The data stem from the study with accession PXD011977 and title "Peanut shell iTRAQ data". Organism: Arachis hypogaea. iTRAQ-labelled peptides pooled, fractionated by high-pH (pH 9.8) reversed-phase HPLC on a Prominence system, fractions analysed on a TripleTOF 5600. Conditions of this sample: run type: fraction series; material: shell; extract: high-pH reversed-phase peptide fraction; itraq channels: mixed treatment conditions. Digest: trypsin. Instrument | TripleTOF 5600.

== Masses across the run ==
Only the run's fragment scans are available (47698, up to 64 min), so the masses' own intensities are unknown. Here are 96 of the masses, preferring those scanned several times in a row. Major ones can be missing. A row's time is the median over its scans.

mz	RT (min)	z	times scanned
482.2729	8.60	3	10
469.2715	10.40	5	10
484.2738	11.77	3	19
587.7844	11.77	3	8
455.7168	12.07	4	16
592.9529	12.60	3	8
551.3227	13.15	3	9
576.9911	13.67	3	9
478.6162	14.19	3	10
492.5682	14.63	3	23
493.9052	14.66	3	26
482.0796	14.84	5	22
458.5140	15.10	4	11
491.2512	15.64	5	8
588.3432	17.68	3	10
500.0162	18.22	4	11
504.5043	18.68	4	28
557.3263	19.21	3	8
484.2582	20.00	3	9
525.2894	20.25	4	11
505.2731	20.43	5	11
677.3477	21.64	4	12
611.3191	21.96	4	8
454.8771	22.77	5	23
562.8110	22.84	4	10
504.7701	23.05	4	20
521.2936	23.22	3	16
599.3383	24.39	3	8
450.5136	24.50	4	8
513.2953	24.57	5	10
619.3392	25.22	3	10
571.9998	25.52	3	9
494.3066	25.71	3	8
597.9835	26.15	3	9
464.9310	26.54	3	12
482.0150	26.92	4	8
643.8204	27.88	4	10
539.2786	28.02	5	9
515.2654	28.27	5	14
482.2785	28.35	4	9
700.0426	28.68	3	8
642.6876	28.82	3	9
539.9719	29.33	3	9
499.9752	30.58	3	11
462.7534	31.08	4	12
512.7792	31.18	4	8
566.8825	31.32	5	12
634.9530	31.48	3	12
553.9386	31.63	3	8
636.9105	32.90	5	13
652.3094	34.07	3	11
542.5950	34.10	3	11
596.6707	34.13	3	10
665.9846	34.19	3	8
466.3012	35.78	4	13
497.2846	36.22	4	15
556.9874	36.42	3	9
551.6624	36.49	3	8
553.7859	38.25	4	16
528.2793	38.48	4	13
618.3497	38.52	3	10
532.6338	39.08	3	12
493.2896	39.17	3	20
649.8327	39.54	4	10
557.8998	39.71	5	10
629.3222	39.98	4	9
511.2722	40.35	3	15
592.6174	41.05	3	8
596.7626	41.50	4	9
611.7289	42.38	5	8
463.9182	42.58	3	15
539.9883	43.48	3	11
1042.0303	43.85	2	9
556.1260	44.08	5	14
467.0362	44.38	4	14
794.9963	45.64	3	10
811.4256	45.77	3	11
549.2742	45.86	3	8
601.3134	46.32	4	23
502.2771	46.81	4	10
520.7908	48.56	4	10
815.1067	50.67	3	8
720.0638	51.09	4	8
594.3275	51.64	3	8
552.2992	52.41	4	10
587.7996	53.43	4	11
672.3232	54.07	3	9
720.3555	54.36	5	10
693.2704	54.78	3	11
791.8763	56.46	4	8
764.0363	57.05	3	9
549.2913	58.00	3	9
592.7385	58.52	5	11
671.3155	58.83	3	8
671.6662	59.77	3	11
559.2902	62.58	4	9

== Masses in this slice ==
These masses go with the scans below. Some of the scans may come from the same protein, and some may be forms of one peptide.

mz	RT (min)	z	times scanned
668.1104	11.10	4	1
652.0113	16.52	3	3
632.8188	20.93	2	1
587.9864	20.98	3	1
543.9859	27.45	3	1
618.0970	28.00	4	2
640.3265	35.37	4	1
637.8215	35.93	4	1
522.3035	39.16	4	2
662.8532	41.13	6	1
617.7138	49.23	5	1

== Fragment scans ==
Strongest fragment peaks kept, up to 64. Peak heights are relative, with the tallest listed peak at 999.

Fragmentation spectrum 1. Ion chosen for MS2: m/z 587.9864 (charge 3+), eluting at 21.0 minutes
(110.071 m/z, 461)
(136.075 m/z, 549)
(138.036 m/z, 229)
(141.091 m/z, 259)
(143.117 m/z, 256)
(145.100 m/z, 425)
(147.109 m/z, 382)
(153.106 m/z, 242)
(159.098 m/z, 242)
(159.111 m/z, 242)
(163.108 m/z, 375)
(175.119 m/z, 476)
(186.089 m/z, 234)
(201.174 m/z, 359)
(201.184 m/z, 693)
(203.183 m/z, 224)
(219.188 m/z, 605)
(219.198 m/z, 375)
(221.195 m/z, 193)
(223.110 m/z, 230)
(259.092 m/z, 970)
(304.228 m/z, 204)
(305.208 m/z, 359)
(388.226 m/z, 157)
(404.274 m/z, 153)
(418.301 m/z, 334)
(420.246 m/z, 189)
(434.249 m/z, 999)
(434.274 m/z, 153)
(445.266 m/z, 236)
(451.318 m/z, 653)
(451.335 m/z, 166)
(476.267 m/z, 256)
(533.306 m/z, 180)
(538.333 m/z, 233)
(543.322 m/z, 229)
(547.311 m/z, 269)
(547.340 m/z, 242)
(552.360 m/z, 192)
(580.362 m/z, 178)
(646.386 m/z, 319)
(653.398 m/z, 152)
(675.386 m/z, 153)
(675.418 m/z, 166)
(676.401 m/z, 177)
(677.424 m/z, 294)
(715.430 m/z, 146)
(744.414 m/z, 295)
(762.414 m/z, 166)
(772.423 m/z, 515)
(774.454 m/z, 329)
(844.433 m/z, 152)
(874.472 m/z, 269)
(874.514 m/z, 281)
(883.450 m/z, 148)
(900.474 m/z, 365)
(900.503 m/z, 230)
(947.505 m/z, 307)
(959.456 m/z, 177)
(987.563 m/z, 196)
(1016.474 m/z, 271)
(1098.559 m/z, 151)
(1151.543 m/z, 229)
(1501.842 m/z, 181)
Best match: [iTRAQ8plex]-ELQSVQGQLVAER with an M+1 precursor
ID confidence: firm, 99%
Other candidates: none
Fragment annotation: 175.119 -> y1 +R, 715.430 -> y6, 772.423 -> y7 +G, 900.503 -> y8 +Q, 434.249 -> b1 +[iTRAQ8plex]-E, 547.340 -> b2 +L, 675.386 -> b3 +Q, 762.414 -> b4 +S, 883.450 -> y8-NH3, 744.414 -> b4-H2O, 305.208 -> tag ion, 676.401 -> b3+i

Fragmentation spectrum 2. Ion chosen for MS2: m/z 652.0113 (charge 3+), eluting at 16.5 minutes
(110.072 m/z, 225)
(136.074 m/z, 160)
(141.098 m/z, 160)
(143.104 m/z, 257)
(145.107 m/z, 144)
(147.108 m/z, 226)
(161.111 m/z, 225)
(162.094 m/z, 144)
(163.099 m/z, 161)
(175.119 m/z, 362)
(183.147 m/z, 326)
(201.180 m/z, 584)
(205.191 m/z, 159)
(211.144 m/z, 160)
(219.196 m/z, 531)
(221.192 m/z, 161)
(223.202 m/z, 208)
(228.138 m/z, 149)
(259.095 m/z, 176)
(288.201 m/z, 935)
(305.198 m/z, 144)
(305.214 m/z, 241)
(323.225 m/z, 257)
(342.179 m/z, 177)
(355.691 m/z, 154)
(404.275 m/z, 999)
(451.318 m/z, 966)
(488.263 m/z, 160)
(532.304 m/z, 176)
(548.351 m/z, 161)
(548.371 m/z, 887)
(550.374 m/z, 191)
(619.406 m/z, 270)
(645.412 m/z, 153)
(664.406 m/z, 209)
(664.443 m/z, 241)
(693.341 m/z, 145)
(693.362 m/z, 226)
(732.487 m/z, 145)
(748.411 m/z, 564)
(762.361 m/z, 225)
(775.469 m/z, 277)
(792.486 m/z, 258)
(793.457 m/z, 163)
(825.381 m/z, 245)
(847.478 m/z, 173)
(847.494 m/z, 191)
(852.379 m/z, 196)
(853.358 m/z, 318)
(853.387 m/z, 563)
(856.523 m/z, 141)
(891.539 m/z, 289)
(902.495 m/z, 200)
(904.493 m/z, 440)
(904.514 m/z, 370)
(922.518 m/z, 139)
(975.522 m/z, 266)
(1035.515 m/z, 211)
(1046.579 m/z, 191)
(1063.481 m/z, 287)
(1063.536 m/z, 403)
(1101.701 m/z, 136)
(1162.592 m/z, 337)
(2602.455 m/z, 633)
Best match: [iTRAQ8plex]-VC[Carbamidomethyl]EC[Carbamidomethyl]PIVQNVK[iTRAQ8plex]
ID confidence: firm, 99%
Other candidates: none
Fragment annotation: 451.318 -> y1 +K[iTRAQ8plex], 550.374 -> y2 +V, 664.443 -> y3 +N, 792.486 -> y4 +Q, 891.539 -> y5 +V, 1101.701 -> y7 +PI, 404.275 -> b1 +[iTRAQ8plex]-V, 693.362 -> b3 +C[Carbamidomethyl]E, 853.387 -> b4 +C[Carbamidomethyl], 1063.536 -> b6 +PI, 1162.592 -> b7 +V, 775.469 -> y4-NH3, 825.381 -> a4, 1035.515 -> a6, 342.179 -> int VQN, 305.214 -> tag ion
Apparently also in the isolation window: [iTRAQ8plex]-VTGGEVGAASSLAPK[iTRAQ8plex], charge 3, m/z 651.36; its peaks: 548.371 -> y2, 619.406 -> y3, 732.487 -> y4, 748.411 -> b5, 847.478 -> b6, 904.514 -> b7, 1046.579 -> b9

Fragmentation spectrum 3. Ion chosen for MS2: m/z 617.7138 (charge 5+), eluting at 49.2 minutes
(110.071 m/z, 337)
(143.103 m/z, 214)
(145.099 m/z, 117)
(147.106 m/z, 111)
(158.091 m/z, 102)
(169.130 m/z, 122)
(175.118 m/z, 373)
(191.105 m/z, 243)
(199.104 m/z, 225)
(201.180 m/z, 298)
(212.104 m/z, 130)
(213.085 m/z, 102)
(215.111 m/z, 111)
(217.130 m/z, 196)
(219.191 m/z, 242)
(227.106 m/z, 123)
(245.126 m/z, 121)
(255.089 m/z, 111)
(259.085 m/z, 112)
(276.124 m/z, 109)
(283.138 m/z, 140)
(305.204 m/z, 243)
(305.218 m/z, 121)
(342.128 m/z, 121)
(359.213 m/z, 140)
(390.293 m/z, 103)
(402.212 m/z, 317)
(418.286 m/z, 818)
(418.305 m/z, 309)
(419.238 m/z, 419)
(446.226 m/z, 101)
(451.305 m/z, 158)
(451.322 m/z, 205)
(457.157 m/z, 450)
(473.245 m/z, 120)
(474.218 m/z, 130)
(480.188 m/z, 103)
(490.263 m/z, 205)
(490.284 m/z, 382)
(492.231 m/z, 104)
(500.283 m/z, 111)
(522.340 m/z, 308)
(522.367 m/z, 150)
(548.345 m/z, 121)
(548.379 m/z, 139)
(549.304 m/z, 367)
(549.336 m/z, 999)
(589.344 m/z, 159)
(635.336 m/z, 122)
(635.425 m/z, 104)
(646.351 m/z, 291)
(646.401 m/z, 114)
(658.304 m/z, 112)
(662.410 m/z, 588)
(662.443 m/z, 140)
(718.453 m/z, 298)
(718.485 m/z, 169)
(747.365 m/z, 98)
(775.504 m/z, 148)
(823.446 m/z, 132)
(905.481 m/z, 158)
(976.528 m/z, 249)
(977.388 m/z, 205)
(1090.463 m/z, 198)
Best match: [iTRAQ8plex]-IMLLPEDDPNATHIMIATGTGVAPFR
ID confidence: good, 90%
Other candidates: none
Fragment annotation: 175.118 -> y1 +R, 419.238 -> y3 +PF, 589.344 -> y5 +VA, 905.481 -> y9, 976.528 -> y10 +A, 549.336 -> b2 +[iTRAQ8plex]-IM, 775.504 -> b4 +LL, 158.091 -> y1-NH3, 402.212 -> y3-NH3, 473.245 -> y4-NH3, 283.138 -> int PNA, 342.128 -> int PED, 457.157 -> int PEDD, 110.071 -> immonium H

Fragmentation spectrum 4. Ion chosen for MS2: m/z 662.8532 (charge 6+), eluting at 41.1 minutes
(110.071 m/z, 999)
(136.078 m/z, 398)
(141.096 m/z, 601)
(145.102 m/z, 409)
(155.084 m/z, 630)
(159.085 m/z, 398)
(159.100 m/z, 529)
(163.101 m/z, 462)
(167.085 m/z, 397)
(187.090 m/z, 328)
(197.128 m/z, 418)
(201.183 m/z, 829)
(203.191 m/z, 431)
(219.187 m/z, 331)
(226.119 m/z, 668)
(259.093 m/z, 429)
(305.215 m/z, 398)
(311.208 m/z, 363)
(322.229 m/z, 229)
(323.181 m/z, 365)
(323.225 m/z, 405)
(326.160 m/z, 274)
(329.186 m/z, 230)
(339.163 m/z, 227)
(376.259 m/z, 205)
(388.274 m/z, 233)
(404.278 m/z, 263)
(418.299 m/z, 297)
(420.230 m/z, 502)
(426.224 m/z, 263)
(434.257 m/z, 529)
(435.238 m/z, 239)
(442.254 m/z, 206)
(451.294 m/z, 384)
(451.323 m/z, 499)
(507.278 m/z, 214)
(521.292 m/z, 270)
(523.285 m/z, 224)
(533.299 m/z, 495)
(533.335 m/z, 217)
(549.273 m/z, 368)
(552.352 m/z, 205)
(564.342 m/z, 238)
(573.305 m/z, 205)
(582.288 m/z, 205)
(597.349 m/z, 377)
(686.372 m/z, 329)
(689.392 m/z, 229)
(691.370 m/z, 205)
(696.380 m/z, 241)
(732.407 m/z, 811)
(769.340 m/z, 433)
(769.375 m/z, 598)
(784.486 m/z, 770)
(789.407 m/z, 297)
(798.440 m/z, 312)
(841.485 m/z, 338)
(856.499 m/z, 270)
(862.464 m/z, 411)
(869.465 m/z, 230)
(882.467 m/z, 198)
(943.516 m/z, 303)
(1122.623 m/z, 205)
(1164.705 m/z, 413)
Best match: [iTRAQ8plex]-IDQAHPVGVTSVSWAPSTAPGALVGSGLLDPVHK[iTRAQ8plex]
ID confidence: good, 90%
Other candidates: none
Fragment annotation: 451.323 -> y1 +K[iTRAQ8plex], 784.486 -> y4 +PVH, 418.299 -> b1 +[iTRAQ8plex]-I, 533.335 -> b2 +D, 732.407 -> b4 +QA, 869.465 -> b5 +H, 435.238 -> b5^2, 533.299 -> b7^2 +PV, 1122.623 -> b8 +G, 798.440 -> b13^2, 882.467 -> y5-NH3, 1164.705 -> y8-H2O, 426.224 -> b5-H2O^2, 696.380 -> b11-H2O^2, 789.407 -> b13-H2O^2, 841.485 -> a5, 226.119 -> int APG, 110.071 -> immonium H, 305.215 -> tag ion

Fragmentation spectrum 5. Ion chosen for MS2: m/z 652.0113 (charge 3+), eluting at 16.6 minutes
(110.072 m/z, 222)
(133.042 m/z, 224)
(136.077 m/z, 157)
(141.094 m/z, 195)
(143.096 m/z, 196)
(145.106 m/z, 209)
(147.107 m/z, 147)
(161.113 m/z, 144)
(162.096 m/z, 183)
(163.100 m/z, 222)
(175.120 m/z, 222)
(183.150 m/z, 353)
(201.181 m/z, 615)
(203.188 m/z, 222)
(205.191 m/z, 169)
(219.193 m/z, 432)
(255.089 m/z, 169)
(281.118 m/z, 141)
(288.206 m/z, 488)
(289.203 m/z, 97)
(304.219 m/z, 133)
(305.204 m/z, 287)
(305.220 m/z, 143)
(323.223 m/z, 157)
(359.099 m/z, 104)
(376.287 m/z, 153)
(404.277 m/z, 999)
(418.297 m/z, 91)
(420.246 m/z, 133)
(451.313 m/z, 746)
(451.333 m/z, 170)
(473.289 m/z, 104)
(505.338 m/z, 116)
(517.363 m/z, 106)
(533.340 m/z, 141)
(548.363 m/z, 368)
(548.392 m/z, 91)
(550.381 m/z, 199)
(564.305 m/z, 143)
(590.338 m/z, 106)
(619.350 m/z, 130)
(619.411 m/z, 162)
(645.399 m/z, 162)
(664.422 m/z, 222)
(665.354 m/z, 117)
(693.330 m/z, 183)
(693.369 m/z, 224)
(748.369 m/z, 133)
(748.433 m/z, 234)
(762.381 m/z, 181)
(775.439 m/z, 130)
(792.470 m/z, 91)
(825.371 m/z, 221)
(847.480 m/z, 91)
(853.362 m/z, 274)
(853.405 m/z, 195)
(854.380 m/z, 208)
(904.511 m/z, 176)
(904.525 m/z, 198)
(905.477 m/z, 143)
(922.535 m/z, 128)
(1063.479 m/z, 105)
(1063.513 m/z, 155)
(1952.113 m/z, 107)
The same precursor as scan 2 and at about the same time. The peaks in common include that scan's b1, b6, y1 and y2.
Best match: [iTRAQ8plex]-VC[Carbamidomethyl]EC[Carbamidomethyl]PIVQNVK[iTRAQ8plex]
ID confidence: firm, 99%
Other candidates: none
Fragment annotation: 451.313 -> y1 +K[iTRAQ8plex], 550.381 -> y2 +V, 664.422 -> y3 +N, 404.277 -> b1 +[iTRAQ8plex]-V, 564.305 -> b2 +C[Carbamidomethyl], 1063.513 -> b6, 665.354 -> a3, 133.042 -> immonium C(cam), 305.204 -> tag ion

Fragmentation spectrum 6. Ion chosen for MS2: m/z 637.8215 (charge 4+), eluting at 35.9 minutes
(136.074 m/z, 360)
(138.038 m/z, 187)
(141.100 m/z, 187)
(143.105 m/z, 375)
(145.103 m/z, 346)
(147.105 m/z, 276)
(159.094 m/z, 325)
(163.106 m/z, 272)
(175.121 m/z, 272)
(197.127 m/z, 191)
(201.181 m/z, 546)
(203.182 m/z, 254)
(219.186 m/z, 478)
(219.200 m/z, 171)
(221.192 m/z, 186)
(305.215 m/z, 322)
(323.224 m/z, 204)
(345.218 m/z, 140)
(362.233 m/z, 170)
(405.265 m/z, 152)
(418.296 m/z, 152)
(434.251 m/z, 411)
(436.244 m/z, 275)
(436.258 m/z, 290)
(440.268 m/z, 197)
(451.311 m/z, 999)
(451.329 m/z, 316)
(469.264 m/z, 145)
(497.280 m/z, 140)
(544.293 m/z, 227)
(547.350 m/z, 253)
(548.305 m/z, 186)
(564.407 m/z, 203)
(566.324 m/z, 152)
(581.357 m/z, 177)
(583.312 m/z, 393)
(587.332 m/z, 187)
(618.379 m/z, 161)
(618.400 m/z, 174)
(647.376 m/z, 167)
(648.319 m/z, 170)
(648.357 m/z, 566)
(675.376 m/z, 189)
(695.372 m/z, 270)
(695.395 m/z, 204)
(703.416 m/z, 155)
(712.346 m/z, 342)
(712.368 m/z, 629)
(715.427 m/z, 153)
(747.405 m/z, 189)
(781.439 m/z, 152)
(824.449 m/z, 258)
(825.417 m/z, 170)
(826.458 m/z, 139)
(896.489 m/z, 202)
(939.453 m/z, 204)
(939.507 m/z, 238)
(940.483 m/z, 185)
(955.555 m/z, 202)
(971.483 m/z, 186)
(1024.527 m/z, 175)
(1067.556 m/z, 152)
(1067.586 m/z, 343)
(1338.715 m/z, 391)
Best match: [iTRAQ8plex]-ELAYDQWASIPVSGMRPPAR
ID confidence: firm, 99%
Other candidates: none
Fragment annotation: 175.121 -> y1 +R, 440.268 -> y4 +PPA, 436.244 -> y8^2, 1067.586 -> y10 +PV, 1338.715 -> y13 +ASI, 434.251 -> b1 +[iTRAQ8plex]-E, 547.350 -> b2 +L, 618.379 -> b3 +A, 781.439 -> b4 +Y, 896.489 -> b5 +D, 1024.527 -> b6 +Q, 136.074 -> immonium Y, 159.094 -> immonium W, 305.215 -> tag ion

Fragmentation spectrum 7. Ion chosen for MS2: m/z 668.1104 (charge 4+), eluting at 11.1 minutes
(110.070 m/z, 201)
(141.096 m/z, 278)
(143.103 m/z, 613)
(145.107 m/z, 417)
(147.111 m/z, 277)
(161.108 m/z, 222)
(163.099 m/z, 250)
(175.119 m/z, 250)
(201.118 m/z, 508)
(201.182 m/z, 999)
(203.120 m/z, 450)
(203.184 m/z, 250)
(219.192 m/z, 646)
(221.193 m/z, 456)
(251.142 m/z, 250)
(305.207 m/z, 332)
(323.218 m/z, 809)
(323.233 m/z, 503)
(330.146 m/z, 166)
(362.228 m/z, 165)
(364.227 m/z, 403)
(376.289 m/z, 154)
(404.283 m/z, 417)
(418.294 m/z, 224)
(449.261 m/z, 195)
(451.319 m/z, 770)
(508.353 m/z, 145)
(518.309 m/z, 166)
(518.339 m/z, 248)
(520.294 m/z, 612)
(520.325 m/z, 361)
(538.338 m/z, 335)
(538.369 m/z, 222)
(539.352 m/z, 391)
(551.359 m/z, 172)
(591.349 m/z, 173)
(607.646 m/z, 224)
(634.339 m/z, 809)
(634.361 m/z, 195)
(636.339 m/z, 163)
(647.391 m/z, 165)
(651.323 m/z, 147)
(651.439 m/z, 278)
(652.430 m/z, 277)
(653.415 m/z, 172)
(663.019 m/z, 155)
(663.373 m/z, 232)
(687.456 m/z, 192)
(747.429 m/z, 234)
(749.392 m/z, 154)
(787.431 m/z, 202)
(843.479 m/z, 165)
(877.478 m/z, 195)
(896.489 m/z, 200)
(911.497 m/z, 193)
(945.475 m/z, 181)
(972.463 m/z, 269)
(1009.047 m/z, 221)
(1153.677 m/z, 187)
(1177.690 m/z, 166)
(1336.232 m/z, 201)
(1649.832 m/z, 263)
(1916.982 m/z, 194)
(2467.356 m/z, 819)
Best match: no peptide assigned

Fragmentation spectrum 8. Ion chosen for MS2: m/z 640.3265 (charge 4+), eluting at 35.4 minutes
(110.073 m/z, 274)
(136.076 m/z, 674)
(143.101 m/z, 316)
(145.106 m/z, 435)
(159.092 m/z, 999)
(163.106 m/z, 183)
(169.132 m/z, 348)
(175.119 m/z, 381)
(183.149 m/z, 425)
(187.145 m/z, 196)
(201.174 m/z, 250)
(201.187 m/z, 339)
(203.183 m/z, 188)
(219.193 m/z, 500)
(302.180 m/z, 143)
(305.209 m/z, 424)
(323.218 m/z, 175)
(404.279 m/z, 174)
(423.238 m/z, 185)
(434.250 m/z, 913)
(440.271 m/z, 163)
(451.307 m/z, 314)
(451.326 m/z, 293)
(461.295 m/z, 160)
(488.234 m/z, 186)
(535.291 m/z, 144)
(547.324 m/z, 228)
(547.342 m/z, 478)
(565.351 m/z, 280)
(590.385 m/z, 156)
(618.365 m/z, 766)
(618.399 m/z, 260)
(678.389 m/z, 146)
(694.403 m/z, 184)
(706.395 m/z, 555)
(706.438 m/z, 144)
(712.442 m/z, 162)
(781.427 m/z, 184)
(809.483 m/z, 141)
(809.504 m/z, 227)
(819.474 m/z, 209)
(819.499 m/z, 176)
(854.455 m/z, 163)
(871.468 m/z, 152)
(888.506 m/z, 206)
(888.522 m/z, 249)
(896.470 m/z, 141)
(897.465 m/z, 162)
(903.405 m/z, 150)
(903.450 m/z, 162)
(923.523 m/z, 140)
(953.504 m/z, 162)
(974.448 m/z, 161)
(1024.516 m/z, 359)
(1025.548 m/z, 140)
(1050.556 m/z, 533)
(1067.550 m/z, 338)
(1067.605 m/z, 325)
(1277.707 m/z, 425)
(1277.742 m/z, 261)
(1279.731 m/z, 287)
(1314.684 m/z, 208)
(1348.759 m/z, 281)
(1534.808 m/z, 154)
Best match: [iTRAQ8plex]-ELAYDQWAPIPVSGMRPPAR
ID confidence: firm, 99%
Other candidates: none
Fragment annotation: 175.119 -> y1 +R, 440.271 -> y4 +PPA, 871.468 -> y8, 1067.605 -> y10 +PV, 1277.707 -> y12 +PI, 1348.759 -> y13 +A, 1534.808 -> y14 +W, 434.250 -> b1 +[iTRAQ8plex]-E, 547.342 -> b2 +L, 618.365 -> b3 +A, 781.427 -> b4 +Y, 896.470 -> b5 +D, 1024.516 -> b6 +Q, 423.238 -> y4-NH3, 854.455 -> y8-NH3, 953.504 -> y9-NH3, 1050.556 -> y10-NH3, 590.385 -> a3, 136.076 -> immonium Y, 159.092 -> immonium W, 305.209 -> tag ion, 897.465 -> b5+i

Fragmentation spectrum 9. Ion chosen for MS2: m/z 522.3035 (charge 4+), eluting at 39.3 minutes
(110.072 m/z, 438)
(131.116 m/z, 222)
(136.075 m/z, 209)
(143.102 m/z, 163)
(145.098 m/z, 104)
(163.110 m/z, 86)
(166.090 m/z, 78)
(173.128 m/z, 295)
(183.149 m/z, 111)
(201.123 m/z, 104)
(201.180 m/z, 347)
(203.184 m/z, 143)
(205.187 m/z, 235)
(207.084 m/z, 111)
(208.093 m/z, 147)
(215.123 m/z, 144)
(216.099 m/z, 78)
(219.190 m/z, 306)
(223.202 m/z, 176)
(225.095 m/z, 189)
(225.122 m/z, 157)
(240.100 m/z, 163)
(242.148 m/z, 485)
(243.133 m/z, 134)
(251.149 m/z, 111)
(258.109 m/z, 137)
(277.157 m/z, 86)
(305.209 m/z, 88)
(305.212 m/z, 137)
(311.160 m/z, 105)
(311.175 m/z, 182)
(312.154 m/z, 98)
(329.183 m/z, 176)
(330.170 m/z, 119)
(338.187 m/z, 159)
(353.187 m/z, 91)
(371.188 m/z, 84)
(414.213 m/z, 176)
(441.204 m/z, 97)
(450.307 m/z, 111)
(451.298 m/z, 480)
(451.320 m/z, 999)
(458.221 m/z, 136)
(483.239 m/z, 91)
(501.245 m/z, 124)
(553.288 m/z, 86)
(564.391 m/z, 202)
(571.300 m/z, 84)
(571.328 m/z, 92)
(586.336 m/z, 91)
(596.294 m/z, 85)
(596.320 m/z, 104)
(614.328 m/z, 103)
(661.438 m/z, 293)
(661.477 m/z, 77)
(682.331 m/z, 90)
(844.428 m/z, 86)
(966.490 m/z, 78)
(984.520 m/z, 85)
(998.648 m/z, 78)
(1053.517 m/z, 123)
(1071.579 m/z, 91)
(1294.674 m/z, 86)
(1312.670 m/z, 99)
Best match: IQSLEQIYLHSLPIK[iTRAQ8plex]
ID confidence: firm, 99%
Other candidates: none
Fragment annotation: 451.320 -> y1 +K[iTRAQ8plex], 564.391 -> y2 +I, 661.438 -> y3 +P, 998.648 -> y6 +HSL, 242.148 -> b2 +IQ, 329.183 -> b3 +S, 571.300 -> b5 +LE, 1312.670 -> b11, 225.122 -> b2-NH3, 311.175 -> b3-H2O, 312.154 -> b3-NH3, 553.288 -> b5-H2O, 682.331 -> b6-NH3, 1071.579 -> b9-NH3, 1294.674 -> b11-H2O, 371.188 -> int LEQ, 414.213 -> int YLH, 458.221 -> int QSLE, 501.245 -> int YLHS, 110.072 -> immonium H, 136.075 -> immonium Y, 305.209 -> tag ion

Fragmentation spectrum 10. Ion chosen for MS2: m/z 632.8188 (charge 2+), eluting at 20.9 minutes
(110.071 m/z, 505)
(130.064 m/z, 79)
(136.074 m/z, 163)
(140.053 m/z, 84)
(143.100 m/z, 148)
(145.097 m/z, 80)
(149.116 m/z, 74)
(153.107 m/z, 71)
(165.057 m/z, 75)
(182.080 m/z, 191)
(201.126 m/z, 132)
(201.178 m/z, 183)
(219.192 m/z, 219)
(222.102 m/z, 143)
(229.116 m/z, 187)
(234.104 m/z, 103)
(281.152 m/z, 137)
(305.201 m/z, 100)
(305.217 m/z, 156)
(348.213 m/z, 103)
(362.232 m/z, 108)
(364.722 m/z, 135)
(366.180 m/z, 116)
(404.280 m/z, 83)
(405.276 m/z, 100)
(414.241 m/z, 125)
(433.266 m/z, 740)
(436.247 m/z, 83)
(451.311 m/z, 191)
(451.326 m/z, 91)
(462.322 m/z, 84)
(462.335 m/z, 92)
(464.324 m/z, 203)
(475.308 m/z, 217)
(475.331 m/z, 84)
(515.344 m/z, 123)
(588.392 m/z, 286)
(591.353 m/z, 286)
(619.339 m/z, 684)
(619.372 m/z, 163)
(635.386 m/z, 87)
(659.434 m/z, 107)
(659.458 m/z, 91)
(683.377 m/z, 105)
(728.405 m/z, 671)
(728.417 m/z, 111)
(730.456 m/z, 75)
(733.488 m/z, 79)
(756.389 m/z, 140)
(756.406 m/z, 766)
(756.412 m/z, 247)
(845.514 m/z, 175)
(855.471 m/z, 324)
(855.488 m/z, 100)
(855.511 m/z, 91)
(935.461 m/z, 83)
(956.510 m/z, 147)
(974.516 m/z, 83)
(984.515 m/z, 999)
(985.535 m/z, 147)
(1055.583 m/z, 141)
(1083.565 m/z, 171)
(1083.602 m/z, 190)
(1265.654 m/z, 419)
Best match: [iTRAQ8plex]-QWHVEVY
ID confidence: firm, 99%
Other candidates: none
Fragment annotation: 182.080 -> y1 +Y, 281.152 -> y2 +V, 433.266 -> b1 +[iTRAQ8plex]-Q, 619.339 -> b2 +W, 756.412 -> b3 +H, 855.471 -> b4 +V, 984.515 -> b5 +E, 1083.602 -> b6 +V, 405.276 -> a1, 591.353 -> a2, 728.417 -> a3, 956.510 -> a5, 1055.583 -> a6, 366.180 -> int HVE, 110.071 -> immonium H, 136.074 -> immonium Y, 985.535 -> b5+i

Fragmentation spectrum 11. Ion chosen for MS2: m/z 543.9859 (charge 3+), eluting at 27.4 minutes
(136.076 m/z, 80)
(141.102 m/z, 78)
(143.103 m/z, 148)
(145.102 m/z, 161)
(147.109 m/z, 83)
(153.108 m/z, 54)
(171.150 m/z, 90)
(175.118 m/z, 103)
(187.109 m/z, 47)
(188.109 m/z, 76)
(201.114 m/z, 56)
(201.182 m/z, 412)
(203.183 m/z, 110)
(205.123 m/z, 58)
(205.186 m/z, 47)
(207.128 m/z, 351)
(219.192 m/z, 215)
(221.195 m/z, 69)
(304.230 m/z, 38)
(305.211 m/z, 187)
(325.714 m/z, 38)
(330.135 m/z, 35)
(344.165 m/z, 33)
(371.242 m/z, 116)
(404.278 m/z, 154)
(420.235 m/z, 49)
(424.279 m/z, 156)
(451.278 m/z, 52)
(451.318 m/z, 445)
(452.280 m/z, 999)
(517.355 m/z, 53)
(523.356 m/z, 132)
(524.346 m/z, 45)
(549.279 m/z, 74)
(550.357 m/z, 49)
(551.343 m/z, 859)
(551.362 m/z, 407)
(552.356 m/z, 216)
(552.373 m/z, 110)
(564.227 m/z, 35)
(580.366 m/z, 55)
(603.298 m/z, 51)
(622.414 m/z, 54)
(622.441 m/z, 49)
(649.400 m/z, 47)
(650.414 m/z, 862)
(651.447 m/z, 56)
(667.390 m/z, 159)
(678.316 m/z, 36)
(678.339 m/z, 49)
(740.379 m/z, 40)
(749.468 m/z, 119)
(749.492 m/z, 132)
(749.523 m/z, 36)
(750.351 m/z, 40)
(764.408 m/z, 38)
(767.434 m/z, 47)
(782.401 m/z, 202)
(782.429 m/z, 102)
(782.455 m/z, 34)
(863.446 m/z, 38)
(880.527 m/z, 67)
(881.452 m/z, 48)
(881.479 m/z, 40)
Best match: [iTRAQ8plex]-FVVVVDDTK[iTRAQ8plex]
ID confidence: firm, 99%
Other candidates: none
Fragment annotation: 451.318 -> y1 +K[iTRAQ8plex], 552.373 -> y2 +T, 667.390 -> y3 +D, 782.429 -> y4 +D, 881.479 -> y5 +V, 452.280 -> b1 +[iTRAQ8plex]-F, 551.343 -> b2 +V, 650.414 -> b3 +V, 749.492 -> b4 +V, 649.400 -> y3-H2O, 764.408 -> y4-H2O, 863.446 -> y5-H2O, 424.279 -> a1, 523.356 -> a2, 622.414 -> a3, 305.211 -> tag ion

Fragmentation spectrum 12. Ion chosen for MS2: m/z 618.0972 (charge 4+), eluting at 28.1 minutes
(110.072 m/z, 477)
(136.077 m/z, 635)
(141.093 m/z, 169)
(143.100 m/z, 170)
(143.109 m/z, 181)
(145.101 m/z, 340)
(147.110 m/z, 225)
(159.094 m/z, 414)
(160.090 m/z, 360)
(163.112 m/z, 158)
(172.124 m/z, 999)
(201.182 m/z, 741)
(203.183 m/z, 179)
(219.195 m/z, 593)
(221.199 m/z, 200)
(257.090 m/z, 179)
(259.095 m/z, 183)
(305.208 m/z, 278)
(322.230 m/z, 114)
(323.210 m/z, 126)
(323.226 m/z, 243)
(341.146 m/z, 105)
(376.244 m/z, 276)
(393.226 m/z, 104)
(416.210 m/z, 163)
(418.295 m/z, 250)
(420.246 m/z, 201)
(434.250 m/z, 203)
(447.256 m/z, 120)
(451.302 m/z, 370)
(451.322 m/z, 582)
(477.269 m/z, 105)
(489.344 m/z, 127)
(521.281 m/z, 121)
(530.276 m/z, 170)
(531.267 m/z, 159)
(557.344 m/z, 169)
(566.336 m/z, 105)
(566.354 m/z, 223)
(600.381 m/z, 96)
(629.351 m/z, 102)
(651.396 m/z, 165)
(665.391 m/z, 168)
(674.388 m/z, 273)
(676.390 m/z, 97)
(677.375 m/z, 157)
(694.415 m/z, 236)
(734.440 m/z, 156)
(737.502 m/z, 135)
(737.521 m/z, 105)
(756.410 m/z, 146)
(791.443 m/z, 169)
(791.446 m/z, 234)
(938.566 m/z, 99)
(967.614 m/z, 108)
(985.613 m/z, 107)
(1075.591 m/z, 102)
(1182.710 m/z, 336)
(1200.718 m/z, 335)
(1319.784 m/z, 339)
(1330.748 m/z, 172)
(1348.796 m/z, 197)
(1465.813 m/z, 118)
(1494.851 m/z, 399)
Best match: [iTRAQ8plex]-K[iTRAQ8plex]FTQSFFLAPQDK[iTRAQ8plex]
ID confidence: firm, 99%
Other candidates: none
Fragment annotation: 451.322 -> y1 +K[iTRAQ8plex], 566.354 -> y2 +D, 694.415 -> y3 +Q, 791.446 -> y4 +P, 737.521 -> b1 +[iTRAQ8plex]-K[iTRAQ8plex], 985.613 -> b3 +FT, 557.344 -> b4^2 +Q, 1200.718 -> b5 +S, 674.388 -> b6^2 +F, 1494.851 -> b7 +F, 676.390 -> y3-H2O, 677.375 -> y3-NH3, 967.614 -> b3-H2O, 1182.710 -> b5-H2O, 1330.748 -> b6-NH3, 665.391 -> b6-H2O^2, 341.146 -> int PQD, 305.208 -> tag ion

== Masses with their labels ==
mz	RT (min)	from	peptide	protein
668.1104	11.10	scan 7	no label	-
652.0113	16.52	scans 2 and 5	[iTRAQ8plex]-VC[Carbamidomethyl]EC[Carbamidomethyl]PIVQNVK[iTRAQ8plex]	EGF-like calcium-binding domain-containing protein (A0A444ZKV4)
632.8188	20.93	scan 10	[iTRAQ8plex]-QWHVEVY	Ferredoxin--NADP reductase, chloroplastic (A0A444ZDS3)
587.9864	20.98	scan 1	[iTRAQ8plex]-ELQSVQGQLVAER with an M+1 precursor	Acyl-CoA-binding domain-containing protein (A0A444XRI9)
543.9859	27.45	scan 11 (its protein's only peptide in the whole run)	[iTRAQ8plex]-FVVVVDDTK[iTRAQ8plex]	ribose-5-phosphate isomerase (A0A445CNX2) (rests on one peptide)
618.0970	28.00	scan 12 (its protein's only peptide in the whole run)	[iTRAQ8plex]-K[iTRAQ8plex]FTQSFFLAPQDK[iTRAQ8plex]	G3BP-like protein (A0A445DNN3) (rests on one peptide)
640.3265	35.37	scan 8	[iTRAQ8plex]-ELAYDQWAPIPVSGMRPPAR	a variant or close relative of Acyl-CoA-binding domain-containing protein (A0A444XRI9)
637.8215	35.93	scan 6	[iTRAQ8plex]-ELAYDQWASIPVSGMRPPAR	Acyl-CoA-binding domain-containing protein (A0A444XRI9)
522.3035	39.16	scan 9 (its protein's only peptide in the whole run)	IQSLEQIYLHSLPIK[iTRAQ8plex]	Small ribosomal subunit protein uS5 (A0A445E7V8) (rests on one peptide)
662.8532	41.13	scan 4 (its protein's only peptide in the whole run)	[iTRAQ8plex]-IDQAHPVGVTSVSWAPSTAPGALVGSGLLDPVHK[iTRAQ8plex]	Phosphatidate cytidylyltransferase (A0A445C3C3) (rests on one peptide)
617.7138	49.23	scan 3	[iTRAQ8plex]-IMLLPEDDPNATHIMIATGTGVAPFR	Ferredoxin--NADP reductase, chloroplastic (A0A444ZDS3)

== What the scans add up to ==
- Scans 1, 6 and 8: 3 peptides of Acyl-CoA-binding domain-containing protein (Ahy_B09g098559, A0A444XRI9) or of its close relatives.
- Scans 3 and 10: 2 peptides of Ferredoxin--NADP reductase, chloroplastic (Ahy_B04g069861, A0A444ZDS3). These scans cover residues 217-242 and 371-377 of its 377 residues.